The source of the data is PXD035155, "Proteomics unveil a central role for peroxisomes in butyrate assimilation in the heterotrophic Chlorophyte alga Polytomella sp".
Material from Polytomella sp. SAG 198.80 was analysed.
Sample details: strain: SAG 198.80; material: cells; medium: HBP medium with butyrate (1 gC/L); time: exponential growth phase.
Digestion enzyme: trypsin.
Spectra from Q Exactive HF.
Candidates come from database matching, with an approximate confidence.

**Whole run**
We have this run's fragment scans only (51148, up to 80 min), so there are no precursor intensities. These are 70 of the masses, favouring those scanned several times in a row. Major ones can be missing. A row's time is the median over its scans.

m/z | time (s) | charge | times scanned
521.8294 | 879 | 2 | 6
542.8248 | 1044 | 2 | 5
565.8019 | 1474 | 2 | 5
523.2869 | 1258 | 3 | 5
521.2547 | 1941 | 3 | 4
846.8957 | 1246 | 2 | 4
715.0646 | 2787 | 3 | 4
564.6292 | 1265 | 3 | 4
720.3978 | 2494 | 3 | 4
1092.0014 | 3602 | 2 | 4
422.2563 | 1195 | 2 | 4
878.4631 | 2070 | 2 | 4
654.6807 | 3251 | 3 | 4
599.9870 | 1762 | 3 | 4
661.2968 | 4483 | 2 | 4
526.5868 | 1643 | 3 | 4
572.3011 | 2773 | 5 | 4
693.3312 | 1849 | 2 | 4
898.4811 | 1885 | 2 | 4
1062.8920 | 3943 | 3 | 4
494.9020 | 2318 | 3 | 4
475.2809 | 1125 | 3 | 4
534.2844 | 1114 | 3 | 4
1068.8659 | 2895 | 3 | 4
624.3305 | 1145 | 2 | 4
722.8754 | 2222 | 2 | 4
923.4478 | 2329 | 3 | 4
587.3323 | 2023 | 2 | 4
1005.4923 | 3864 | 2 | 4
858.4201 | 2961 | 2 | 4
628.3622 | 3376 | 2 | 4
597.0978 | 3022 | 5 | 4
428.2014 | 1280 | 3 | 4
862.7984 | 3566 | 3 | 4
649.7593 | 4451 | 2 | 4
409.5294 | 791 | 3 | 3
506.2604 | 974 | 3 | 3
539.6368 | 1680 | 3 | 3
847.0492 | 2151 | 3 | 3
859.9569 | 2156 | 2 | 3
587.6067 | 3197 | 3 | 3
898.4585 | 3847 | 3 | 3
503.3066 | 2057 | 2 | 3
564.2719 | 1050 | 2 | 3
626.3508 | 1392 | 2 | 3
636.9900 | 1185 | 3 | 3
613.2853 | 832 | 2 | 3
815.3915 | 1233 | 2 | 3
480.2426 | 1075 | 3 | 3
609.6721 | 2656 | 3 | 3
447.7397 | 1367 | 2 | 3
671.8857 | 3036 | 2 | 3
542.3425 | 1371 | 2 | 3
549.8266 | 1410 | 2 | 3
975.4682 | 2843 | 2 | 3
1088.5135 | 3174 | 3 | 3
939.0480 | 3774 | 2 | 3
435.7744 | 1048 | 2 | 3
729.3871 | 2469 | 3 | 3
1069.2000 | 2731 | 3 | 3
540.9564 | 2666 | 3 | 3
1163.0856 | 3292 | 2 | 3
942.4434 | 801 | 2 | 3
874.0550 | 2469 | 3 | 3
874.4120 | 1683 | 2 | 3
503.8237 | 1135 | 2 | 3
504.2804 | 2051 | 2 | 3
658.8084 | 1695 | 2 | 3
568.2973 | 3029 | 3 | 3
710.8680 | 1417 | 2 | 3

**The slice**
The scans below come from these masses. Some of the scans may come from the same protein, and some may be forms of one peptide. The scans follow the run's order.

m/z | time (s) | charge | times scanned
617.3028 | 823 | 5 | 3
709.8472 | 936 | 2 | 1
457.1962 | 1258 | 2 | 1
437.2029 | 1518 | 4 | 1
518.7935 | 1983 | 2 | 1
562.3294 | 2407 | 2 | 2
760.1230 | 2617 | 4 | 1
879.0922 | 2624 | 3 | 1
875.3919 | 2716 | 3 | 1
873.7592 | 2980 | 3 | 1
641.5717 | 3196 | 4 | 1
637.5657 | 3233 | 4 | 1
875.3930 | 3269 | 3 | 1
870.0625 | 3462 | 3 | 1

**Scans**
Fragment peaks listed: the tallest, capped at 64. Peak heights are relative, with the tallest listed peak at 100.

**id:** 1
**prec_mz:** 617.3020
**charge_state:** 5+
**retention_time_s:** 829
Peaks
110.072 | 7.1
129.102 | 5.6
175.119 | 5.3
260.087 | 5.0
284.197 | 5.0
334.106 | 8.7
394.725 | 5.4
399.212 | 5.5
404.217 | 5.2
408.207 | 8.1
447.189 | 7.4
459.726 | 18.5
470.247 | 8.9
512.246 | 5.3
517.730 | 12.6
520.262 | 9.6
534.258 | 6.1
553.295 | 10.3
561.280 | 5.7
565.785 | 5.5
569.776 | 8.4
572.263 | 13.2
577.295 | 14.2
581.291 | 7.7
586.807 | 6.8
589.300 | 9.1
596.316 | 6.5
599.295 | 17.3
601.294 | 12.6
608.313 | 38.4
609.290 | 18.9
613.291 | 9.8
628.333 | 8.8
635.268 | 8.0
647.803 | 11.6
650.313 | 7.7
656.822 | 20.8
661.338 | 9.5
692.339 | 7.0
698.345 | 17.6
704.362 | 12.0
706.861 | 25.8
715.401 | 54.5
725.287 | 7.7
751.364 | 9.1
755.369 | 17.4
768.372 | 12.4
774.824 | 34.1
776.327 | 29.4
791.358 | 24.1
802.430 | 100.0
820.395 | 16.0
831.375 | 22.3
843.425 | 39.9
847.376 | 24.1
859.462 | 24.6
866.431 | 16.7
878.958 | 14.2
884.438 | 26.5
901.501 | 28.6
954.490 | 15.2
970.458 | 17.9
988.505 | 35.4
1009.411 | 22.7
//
Matches:
1. SGDPLSHGHVDSHASSVVSTSHVSPPLSSSK	90%
Labelled peaks:
110.07 H immonium
129.10 y1-H2O
260.09 b3
408.21 y4
706.86 y14^2
715.40 y7
802.43 y8
843.43 y17^2
878.96 y18^2
901.50 y9
970.46 b20-H2O^2

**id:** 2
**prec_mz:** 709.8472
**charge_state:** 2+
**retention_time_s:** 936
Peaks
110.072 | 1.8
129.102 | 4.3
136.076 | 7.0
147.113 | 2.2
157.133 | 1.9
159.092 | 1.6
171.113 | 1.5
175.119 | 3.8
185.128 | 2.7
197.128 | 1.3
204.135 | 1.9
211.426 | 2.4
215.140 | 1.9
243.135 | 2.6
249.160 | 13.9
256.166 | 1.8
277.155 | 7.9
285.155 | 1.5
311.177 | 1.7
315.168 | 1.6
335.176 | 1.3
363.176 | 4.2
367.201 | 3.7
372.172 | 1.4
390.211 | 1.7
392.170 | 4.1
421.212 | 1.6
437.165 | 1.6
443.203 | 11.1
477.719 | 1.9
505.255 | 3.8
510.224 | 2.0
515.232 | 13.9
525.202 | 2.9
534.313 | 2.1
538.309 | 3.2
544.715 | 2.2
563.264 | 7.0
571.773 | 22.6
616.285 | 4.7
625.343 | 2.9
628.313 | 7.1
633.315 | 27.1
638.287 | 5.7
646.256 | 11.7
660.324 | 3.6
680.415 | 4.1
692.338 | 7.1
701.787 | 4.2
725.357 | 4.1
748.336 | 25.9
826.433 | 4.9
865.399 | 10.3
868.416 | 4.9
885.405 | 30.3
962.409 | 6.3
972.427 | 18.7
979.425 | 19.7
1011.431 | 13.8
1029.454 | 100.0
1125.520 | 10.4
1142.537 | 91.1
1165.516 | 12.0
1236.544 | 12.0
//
Matches:
1. YLLGSHDQIGC[Carbamidomethyl]R	99%
Labelled peaks:
110.07 H immonium
136.08 Y immonium
171.11 internal-LG
175.12 y1
249.16 a2
277.16 b2
392.17 y3
443.20 y7^2
477.72 y8-H2O^2
505.26 y4
515.23 y9^2
563.26 y10-NH3^2
571.77 y10^2
616.29 y5-NH3
628.31 y11^2
633.32 y5
748.34 y6
885.41 y7
972.43 y8
1011.43 y9-H2O
1029.45 y9
1125.52 y10-NH3
1142.54 y10

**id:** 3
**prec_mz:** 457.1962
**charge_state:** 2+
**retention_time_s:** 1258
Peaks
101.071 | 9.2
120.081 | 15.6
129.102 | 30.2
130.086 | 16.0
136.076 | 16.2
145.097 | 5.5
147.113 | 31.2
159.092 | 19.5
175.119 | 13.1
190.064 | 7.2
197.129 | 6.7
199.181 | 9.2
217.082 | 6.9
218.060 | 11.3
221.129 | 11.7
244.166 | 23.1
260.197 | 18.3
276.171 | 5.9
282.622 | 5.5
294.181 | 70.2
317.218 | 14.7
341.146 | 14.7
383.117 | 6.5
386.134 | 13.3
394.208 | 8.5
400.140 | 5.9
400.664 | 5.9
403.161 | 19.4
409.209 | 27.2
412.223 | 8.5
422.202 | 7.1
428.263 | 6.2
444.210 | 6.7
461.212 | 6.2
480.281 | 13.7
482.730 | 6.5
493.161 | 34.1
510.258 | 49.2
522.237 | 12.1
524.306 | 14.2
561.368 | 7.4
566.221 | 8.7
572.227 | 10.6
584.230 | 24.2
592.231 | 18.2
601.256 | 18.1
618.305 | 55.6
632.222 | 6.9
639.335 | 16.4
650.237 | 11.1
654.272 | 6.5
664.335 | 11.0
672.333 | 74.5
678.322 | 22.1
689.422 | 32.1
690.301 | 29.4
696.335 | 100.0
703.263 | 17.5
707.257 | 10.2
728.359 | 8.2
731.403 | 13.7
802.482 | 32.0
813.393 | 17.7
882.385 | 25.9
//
Matches:
1. GC[Carbamidomethyl]WTDFK	99%
Labelled peaks:
120.08 F immonium
129.10 y1-H2O
130.09 y1-NH3
147.11 y1
159.09 W immonium
190.06 a2
218.06 b2
276.17 y2-H2O
294.18 y2
403.16 internal-WTD
409.21 y3
510.26 y4
678.32 y5-H2O
696.34 y5

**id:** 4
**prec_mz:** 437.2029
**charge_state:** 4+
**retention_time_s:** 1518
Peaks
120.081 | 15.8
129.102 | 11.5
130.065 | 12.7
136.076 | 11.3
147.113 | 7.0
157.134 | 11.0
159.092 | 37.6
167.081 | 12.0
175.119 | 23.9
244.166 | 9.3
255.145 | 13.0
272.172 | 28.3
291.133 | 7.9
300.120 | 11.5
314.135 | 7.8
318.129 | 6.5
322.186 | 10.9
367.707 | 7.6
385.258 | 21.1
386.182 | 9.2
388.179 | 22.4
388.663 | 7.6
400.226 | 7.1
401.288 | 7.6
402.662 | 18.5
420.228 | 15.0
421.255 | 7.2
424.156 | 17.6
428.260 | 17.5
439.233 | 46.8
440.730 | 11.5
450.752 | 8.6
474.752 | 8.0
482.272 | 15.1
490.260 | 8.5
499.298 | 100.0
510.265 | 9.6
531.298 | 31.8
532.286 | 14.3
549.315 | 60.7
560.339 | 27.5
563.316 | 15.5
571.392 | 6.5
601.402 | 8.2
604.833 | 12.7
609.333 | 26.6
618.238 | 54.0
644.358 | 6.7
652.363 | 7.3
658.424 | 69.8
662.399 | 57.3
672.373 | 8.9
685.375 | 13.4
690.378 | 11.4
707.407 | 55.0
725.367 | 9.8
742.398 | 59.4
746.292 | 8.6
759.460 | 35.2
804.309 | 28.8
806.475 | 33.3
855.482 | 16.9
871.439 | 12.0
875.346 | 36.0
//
Matches:
1. GHHGGGDWAEGWNLPR	99%
Labelled peaks:
159.09 W immonium
175.12 y1
255.15 y2-NH3
272.17 y2
314.14 b3-H2O
385.26 y3
402.66 b8^2
482.27 y4-NH3
499.30 y4
618.24 b7
685.38 y5
725.37 y6-NH3
742.40 y6
804.31 b8
871.44 y7
875.35 b9

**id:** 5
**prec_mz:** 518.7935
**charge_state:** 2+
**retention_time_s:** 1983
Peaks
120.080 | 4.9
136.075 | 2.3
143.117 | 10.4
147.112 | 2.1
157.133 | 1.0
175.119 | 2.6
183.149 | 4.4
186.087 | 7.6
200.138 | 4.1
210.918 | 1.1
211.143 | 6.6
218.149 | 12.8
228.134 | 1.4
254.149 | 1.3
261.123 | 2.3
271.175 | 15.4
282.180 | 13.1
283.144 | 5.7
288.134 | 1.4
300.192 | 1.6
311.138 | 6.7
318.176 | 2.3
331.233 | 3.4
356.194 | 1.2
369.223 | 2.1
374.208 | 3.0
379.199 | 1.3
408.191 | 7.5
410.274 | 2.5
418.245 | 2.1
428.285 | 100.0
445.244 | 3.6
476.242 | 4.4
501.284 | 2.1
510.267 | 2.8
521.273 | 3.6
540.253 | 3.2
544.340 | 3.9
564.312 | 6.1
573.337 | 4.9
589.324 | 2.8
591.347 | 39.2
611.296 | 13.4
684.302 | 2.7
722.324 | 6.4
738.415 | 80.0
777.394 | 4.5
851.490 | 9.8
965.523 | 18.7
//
Matches:
1. AGGIFYPLAK	99%
Labelled peaks:
120.08 F immonium
136.08 Y immonium
147.11 y1
183.15 internal-PL-CO
186.09 b3
200.14 y2-H2O
211.14 internal-PL
218.15 y2
228.13 internal-GGI
261.12 internal-YP
282.18 internal-PLA
283.14 internal-FY-CO
311.14 internal-FY
331.23 y3
374.21 internal-YPL
408.19 internal-FYP
410.27 y4-H2O
428.29 y4
445.24 internal-YPLA
521.27 internal-IFYP
591.35 y5
738.42 y6

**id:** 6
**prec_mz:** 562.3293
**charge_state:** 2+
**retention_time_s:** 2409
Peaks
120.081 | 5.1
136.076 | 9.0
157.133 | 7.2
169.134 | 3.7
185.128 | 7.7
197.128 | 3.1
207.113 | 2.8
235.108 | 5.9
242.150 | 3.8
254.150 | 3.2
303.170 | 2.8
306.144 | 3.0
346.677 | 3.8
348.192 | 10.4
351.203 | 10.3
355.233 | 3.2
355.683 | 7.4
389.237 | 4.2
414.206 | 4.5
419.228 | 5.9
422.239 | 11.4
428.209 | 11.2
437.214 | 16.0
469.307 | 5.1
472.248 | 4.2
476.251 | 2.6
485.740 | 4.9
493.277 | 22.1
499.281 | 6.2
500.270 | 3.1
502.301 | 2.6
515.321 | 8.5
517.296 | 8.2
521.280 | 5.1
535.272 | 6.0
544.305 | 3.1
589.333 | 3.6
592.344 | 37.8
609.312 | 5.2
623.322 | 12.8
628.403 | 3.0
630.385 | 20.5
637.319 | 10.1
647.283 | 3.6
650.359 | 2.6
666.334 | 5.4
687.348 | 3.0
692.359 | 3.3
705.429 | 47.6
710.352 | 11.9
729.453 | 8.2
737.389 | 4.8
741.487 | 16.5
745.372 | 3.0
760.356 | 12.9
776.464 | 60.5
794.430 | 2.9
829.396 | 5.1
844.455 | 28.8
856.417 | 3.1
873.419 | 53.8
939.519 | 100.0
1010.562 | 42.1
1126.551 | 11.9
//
Matches:
1. IAYAIVAAFGK	99%
Labelled peaks:
120.08 F immonium
136.08 Y immonium
157.13 a2
185.13 b2
207.11 internal-AY-CO
235.11 internal-AY
242.15 internal-VAA
306.14 internal-AYA
348.19 b3
351.20 y3
355.23 internal-AIVA
419.23 b4
422.24 y4
476.25 y5-NH3
493.28 y5
592.34 y6
705.43 y7
776.46 y8
939.52 y9
1010.56 y10

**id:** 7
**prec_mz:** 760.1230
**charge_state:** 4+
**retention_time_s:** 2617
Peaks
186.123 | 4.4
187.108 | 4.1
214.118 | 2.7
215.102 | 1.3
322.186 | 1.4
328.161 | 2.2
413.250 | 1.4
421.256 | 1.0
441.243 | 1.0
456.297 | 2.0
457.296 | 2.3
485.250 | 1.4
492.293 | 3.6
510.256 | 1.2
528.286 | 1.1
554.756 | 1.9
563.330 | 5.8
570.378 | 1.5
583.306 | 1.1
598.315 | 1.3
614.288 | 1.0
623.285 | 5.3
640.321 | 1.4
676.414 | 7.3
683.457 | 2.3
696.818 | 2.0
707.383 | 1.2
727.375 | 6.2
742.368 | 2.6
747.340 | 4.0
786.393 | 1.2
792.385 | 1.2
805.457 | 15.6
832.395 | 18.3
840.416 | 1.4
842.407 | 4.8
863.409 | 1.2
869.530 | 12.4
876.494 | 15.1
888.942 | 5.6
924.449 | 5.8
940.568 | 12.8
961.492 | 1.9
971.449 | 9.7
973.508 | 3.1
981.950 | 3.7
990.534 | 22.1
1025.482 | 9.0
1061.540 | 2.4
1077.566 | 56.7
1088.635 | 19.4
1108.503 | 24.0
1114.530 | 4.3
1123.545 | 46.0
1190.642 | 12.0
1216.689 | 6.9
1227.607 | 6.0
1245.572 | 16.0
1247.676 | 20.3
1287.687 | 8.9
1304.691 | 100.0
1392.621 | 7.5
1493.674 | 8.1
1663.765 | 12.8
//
Matches:
1. DVSFSQKPVSDALGLTFHHEDLEFYR	99%
Labelled peaks:
187.11 a2
215.10 b2
441.24 internal-SQKP
485.25 y3
554.76 y8^2
583.31 internal-PVSDAL
614.29 y4
623.29 y9^2
696.82 y10^2
727.38 y5
747.34 y11^2
792.39 b7
832.40 y13^2
842.41 y6
888.94 y14^2
924.45 y15^2
971.45 y7
1025.48 y17^2
1108.50 y8
1114.53 y19-H2O^2
1123.55 y19^2
1245.57 y9
1392.62 y10
1493.67 y11
1663.77 y13

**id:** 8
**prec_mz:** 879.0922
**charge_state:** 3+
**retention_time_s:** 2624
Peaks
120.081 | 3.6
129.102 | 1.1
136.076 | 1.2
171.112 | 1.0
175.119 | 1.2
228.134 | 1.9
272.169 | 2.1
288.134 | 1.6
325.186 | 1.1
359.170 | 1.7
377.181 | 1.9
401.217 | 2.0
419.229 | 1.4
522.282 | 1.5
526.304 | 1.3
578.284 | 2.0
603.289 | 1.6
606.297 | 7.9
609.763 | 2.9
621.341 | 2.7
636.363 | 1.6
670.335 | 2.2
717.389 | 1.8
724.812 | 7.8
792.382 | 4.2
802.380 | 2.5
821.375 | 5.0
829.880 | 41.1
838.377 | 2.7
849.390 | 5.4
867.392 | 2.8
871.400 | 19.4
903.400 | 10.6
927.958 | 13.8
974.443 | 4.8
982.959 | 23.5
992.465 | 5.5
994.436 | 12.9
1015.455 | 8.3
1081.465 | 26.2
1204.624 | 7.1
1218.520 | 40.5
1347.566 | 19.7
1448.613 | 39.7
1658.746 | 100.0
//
Matches:
1. LGFTAVQLM[Oxidation]PLTEHSDSWGYNPR	99%
Labelled peaks:
120.08 F immonium
136.08 Y immonium
171.11 b2
175.12 y1
228.13 internal-VQ
272.17 y2
377.18 internal-GFTA
401.22 b4-H2O
419.23 b4
606.30 y5
609.76 y10^2
717.39 b7
724.81 y12^2
792.38 y6
821.38 y14-NH3^2
829.88 y14^2
871.40 y15-CH4SO^2
903.40 y15^2
994.44 y8
1015.46 y17-NH3^2
1081.47 y9
1218.52 y10
1347.57 y11
1448.61 y12
1658.75 y14

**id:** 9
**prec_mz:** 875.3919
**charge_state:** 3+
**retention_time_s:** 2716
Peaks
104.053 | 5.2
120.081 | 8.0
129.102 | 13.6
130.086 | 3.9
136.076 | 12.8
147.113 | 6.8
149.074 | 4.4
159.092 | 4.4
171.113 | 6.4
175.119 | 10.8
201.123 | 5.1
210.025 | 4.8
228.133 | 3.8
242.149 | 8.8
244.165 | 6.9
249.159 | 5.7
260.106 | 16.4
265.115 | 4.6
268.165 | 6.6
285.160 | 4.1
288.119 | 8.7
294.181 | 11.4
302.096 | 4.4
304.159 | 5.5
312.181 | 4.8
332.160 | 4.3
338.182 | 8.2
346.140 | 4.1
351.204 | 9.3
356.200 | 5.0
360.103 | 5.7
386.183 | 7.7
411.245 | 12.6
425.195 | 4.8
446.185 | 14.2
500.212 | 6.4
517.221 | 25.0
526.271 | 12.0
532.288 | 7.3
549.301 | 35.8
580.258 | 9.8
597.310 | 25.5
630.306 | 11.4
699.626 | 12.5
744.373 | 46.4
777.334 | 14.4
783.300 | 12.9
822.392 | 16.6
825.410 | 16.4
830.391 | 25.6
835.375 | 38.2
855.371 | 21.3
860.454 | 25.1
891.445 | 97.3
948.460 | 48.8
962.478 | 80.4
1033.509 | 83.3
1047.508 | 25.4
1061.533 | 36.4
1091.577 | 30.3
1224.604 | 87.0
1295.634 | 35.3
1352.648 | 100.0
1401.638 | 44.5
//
Matches:
1. MQWALADDEVGNNM[Oxidation]AAFFADVHR	99%
Labelled peaks:
104.05 M immonium
120.08 F immonium
159.09 W immonium
175.12 y1
260.11 b2
302.10 internal-ADD
312.18 y2
360.10 internal-DDE
386.18 internal-QWA
411.25 y3
446.19 b3
517.22 b4
526.27 y4
597.31 y5
630.31 b5
744.37 y6
891.45 y7
962.48 y8
1033.51 y9

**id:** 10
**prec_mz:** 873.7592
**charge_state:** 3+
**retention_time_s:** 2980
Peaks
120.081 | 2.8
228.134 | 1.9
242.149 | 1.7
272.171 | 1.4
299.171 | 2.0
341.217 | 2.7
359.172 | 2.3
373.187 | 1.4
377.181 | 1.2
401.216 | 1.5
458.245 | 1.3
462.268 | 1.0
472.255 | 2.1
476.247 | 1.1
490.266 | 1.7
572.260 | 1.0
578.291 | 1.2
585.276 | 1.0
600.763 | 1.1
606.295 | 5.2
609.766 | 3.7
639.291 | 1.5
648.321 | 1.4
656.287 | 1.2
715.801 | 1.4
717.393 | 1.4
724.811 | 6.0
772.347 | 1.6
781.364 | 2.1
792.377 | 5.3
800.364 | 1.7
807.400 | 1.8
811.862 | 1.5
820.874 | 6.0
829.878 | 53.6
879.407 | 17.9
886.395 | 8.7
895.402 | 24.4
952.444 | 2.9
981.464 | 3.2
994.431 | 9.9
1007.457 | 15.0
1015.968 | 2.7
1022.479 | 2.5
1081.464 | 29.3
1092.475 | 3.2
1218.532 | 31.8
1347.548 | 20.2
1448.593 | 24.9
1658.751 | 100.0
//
Relative to scan 8, this peptide measures about 16.00 Da lighter. Shared peaks include that scan's y8, y9, y10, y10^2, y11, y12^2, y14 and y14^2. Shifted by that mass, divided by the ion's charge: that scan's y15^2 to 895.40.
Matches:
1. LGFTAVQLMPLTEHSDSWGYNPR	99%
Labelled peaks:
120.08 F immonium
228.13 internal-VQ
242.15 internal-QL
272.17 y2
299.17 internal-AVQ
341.22 internal-VQL
373.19 internal-QLM
377.18 internal-GFTA
401.22 b4-H2O
462.27 a5
472.26 b5-H2O
490.27 b5
578.29 internal-PLTEH
600.76 y10-H2O^2
606.30 y5
609.77 y10^2
715.80 y12-H2O^2
717.39 b7
724.81 y12^2
772.35 y13-H2O^2
781.36 y13^2
792.38 y6
820.87 y14-H2O^2
829.88 y14^2
879.41 y7
886.40 y15-H2O^2
895.40 y15^2
994.43 y8
1007.46 y17-NH3^2
1015.97 y17^2
1081.46 y9
1218.53 y10
1347.55 y11
1658.75 y14

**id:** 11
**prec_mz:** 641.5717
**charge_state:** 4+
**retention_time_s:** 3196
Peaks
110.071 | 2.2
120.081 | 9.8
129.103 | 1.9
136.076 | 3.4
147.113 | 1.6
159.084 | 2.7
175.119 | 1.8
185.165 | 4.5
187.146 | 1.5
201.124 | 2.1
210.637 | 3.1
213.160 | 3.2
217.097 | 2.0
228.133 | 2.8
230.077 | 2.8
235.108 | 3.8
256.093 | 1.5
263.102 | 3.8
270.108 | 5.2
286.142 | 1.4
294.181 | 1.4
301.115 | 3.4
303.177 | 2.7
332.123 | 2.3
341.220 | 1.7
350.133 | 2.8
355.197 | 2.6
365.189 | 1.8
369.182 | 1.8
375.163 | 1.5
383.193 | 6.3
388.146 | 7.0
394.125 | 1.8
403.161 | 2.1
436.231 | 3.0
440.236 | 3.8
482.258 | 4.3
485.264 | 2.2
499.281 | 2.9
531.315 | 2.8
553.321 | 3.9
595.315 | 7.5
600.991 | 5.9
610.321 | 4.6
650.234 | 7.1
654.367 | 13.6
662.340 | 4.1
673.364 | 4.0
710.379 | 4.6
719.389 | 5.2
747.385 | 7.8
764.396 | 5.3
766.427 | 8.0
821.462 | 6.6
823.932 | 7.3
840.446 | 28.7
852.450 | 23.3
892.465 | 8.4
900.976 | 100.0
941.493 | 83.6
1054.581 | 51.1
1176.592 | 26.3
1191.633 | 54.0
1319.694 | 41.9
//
Matches:
1. FDSANDLPGDLVQHLTWTLHQR	99%
Labelled peaks:
110.07 H immonium
120.08 F immonium
175.12 y1
185.17 internal-LV-CO
213.16 internal-LV
228.13 internal-VQ
230.08 internal-ND
235.11 a2
263.10 b2
270.11 internal-PGD
301.12 internal-AND
303.18 y2
332.12 b3-H2O
341.22 internal-LVQ
350.13 b3
383.19 internal-DLPG
388.15 internal-DSAN
403.16 b4-H2O
440.24 y3
482.26 internal-PGDLV
553.32 y4
600.99 y15^3
610.32 internal-PGDLVQ
650.23 b6
654.37 y5
766.43 y12^2
823.93 y13^2
840.45 y6
852.45 y14^2
892.47 y15-NH3^2
900.98 y15^2
941.49 y7
1054.58 y8
1191.63 y9
1319.69 y10

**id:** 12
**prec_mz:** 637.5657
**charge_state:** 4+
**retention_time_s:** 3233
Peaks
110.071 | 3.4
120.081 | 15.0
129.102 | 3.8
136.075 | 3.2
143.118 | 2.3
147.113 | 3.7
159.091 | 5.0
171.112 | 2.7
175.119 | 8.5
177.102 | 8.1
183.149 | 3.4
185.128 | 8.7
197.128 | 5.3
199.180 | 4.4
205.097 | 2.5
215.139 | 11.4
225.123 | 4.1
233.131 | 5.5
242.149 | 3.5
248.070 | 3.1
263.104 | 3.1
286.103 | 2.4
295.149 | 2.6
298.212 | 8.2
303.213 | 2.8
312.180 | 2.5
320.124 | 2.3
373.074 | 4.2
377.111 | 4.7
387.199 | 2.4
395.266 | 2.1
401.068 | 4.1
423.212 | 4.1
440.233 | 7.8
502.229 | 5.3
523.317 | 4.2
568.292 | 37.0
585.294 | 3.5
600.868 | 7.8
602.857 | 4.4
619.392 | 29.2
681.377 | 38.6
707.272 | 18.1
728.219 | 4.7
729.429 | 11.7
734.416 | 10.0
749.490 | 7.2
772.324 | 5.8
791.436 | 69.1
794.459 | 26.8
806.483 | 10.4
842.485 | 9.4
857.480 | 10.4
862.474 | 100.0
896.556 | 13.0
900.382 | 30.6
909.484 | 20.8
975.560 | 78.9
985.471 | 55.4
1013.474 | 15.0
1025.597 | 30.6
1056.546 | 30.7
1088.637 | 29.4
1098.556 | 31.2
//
Matches:
1. ELGFDSLWVHSGYFDIIQQHR	90%
Labelled peaks:
110.07 H immonium
120.08 F immonium
136.08 Y immonium
159.09 W immonium
175.12 y1
215.14 a2
225.12 b2-H2O
295.15 y2-NH3
312.18 y2
320.12 internal-GFD
387.20 internal-SLW
423.21 y3-NH3
440.23 y3
502.23 internal-DSLW
568.29 y4
681.38 y5
794.46 y6
909.48 y7
1056.55 y8

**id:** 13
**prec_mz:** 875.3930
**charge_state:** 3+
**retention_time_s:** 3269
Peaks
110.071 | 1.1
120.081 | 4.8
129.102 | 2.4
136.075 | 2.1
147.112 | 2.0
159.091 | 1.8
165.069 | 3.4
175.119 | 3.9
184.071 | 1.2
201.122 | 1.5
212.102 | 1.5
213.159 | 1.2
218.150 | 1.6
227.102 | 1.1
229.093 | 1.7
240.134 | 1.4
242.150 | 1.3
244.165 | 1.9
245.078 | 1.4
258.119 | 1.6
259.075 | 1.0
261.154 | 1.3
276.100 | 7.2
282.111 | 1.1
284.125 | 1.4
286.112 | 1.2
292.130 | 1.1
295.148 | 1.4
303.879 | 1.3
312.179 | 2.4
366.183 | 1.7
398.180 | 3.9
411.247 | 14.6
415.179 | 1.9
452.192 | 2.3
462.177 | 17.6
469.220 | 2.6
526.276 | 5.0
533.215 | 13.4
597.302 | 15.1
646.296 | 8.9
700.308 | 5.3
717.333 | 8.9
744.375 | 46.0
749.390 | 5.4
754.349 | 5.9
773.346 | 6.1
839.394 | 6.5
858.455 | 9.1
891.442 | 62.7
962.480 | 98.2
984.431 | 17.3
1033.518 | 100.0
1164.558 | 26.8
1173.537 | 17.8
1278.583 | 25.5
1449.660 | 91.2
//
The same precursor as scan 9, but 9 min later. A modification may sit on another residue here, which would move the fragments between the two sites. Recurring here: scan 9's y2, y3, y4, y5, y6, y7, y8 and y9.
Matches:
1. M[Oxidation]QWALADDEVGNNMAAFFADVHR	99%
Labelled peaks:
110.07 H immonium
120.08 F immonium
159.09 W immonium
175.12 y1
212.10 b2-CH4SO
229.09 internal-NN
259.08 b2-NH3
276.10 b2
286.11 internal-GNN
295.15 y2-NH3
312.18 y2
398.18 b3-CH4SO
411.25 y3
415.18 internal-LADD
462.18 b3
469.22 b4-CH4SO
526.28 y4
533.22 b4
597.30 y5
646.30 b5
700.31 b6-NH3
717.33 b6
744.38 y6
839.39 y15^2
891.44 y7
962.48 y8
1033.52 y9
1164.56 y10
1278.58 y11
1449.66 y13

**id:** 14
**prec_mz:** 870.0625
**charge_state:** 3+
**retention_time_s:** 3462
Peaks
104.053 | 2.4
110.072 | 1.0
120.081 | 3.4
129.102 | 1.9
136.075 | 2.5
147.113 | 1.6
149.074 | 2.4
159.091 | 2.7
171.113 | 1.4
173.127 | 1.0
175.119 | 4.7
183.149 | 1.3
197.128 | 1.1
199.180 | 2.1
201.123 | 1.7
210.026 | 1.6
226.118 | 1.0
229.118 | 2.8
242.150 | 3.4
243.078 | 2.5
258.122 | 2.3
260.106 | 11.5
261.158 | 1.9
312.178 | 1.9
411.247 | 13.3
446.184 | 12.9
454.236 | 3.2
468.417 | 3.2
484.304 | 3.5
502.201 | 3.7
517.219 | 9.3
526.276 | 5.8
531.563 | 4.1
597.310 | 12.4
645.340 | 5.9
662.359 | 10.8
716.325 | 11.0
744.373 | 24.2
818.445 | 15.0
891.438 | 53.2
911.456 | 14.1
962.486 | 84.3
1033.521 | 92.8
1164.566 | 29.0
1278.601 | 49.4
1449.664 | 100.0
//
Against scan 9, this peptide measures about 15.99 Da lighter. The peaks in common include scan 9's y2, y3, y4, y5, y6, y7, y8 and y9.
Matches:
1. MQWALADDEVGNNMAAFFADVHR	99%
Labelled peaks:
104.05 M immonium
110.07 H immonium
120.08 F immonium
159.09 W immonium
175.12 y1
201.12 internal-EV-CO
229.12 internal-EV
243.08 b2-NH3
258.12 internal-WA
260.11 b2
312.18 y2
411.25 y3
446.18 b3
517.22 b4
526.28 y4
597.31 y5
716.33 y13-H2O^2
744.37 y6
891.44 y7
962.49 y8
1033.52 y9
1164.57 y10
1278.60 y11
1449.66 y13

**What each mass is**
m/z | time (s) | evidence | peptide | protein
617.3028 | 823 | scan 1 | SGDPLSHGHVDSHASSVVSTSHVSPPLSSSK | Glycosyl hydrolase family 13 catalytic domain-containing protein (A0A7S0YJE6)
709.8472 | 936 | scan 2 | YLLGSHDQIGC[Carbamidomethyl]R | Glycosyl hydrolase family 13 catalytic domain-containing protein (A0A7S0YJE6)
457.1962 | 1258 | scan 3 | GC[Carbamidomethyl]WTDFK | Glycosyl hydrolase family 13 catalytic domain-containing protein (A0A7S0YJE6)
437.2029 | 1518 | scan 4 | GHHGGGDWAEGWNLPR | Glycosyl hydrolase family 13 catalytic domain-containing protein (A0A7S0YJE6)
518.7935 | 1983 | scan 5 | AGGIFYPLAK | Uncharacterized protein (A0A7S0VAM7)
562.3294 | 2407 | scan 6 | IAYAIVAAFGK | Uncharacterized protein (A0A7S0VAM7)
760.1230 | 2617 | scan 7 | DVSFSQKPVSDALGLTFHHEDLEFYR | Glycosyl hydrolase family 13 catalytic domain-containing protein (A0A7S0YJE6)
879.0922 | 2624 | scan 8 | LGFTAVQLM[Oxidation]PLTEHSDSWGYNPR | Glycosyl hydrolase family 13 catalytic domain-containing protein (A0A7S0YJE6)
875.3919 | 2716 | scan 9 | MQWALADDEVGNNM[Oxidation]AAFFADVHR | Glycosyl hydrolase family 13 catalytic domain-containing protein (A0A7S0YJE6)
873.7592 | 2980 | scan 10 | LGFTAVQLMPLTEHSDSWGYNPR | Glycosyl hydrolase family 13 catalytic domain-containing protein (A0A7S0YJE6)
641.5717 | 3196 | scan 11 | FDSANDLPGDLVQHLTWTLHQR | Glycosyl hydrolase family 13 catalytic domain-containing protein (A0A7S0YJE6)
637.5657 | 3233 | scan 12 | ELGFDSLWVHSGYFDIIQQHR | Glycosyl hydrolase family 13 catalytic domain-containing protein (A0A7S0YJE6)
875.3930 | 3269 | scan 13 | M[Oxidation]QWALADDEVGNNMAAFFADVHR | Glycosyl hydrolase family 13 catalytic domain-containing protein (A0A7S0YJE6)
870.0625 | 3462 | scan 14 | MQWALADDEVGNNMAAFFADVHR | Glycosyl hydrolase family 13 catalytic domain-containing protein (A0A7S0YJE6)

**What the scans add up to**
- Scans 1, 2, 3, 4, 7, 8, 9, 10, 11, 12, 13 and 14: 9 peptides of Glycosyl hydrolase family 13 catalytic domain-containing protein (PPAR00522_LOCUS14248, A0A7S0YJE6, Polytomella parva). These scans cover residues 126-151, 168-198, 339-361, 464-485, 505-525, 530-545, 565-576, 649-671 and 745-751 of its 784 residues.
- Scans 5 and 6: 2 peptides of Uncharacterized protein (PPAR00522_LOCUS15600, A0A7S0VAM7, Polytomella parva). These scans cover residues 192-202 and 229-238 of its 556 residues.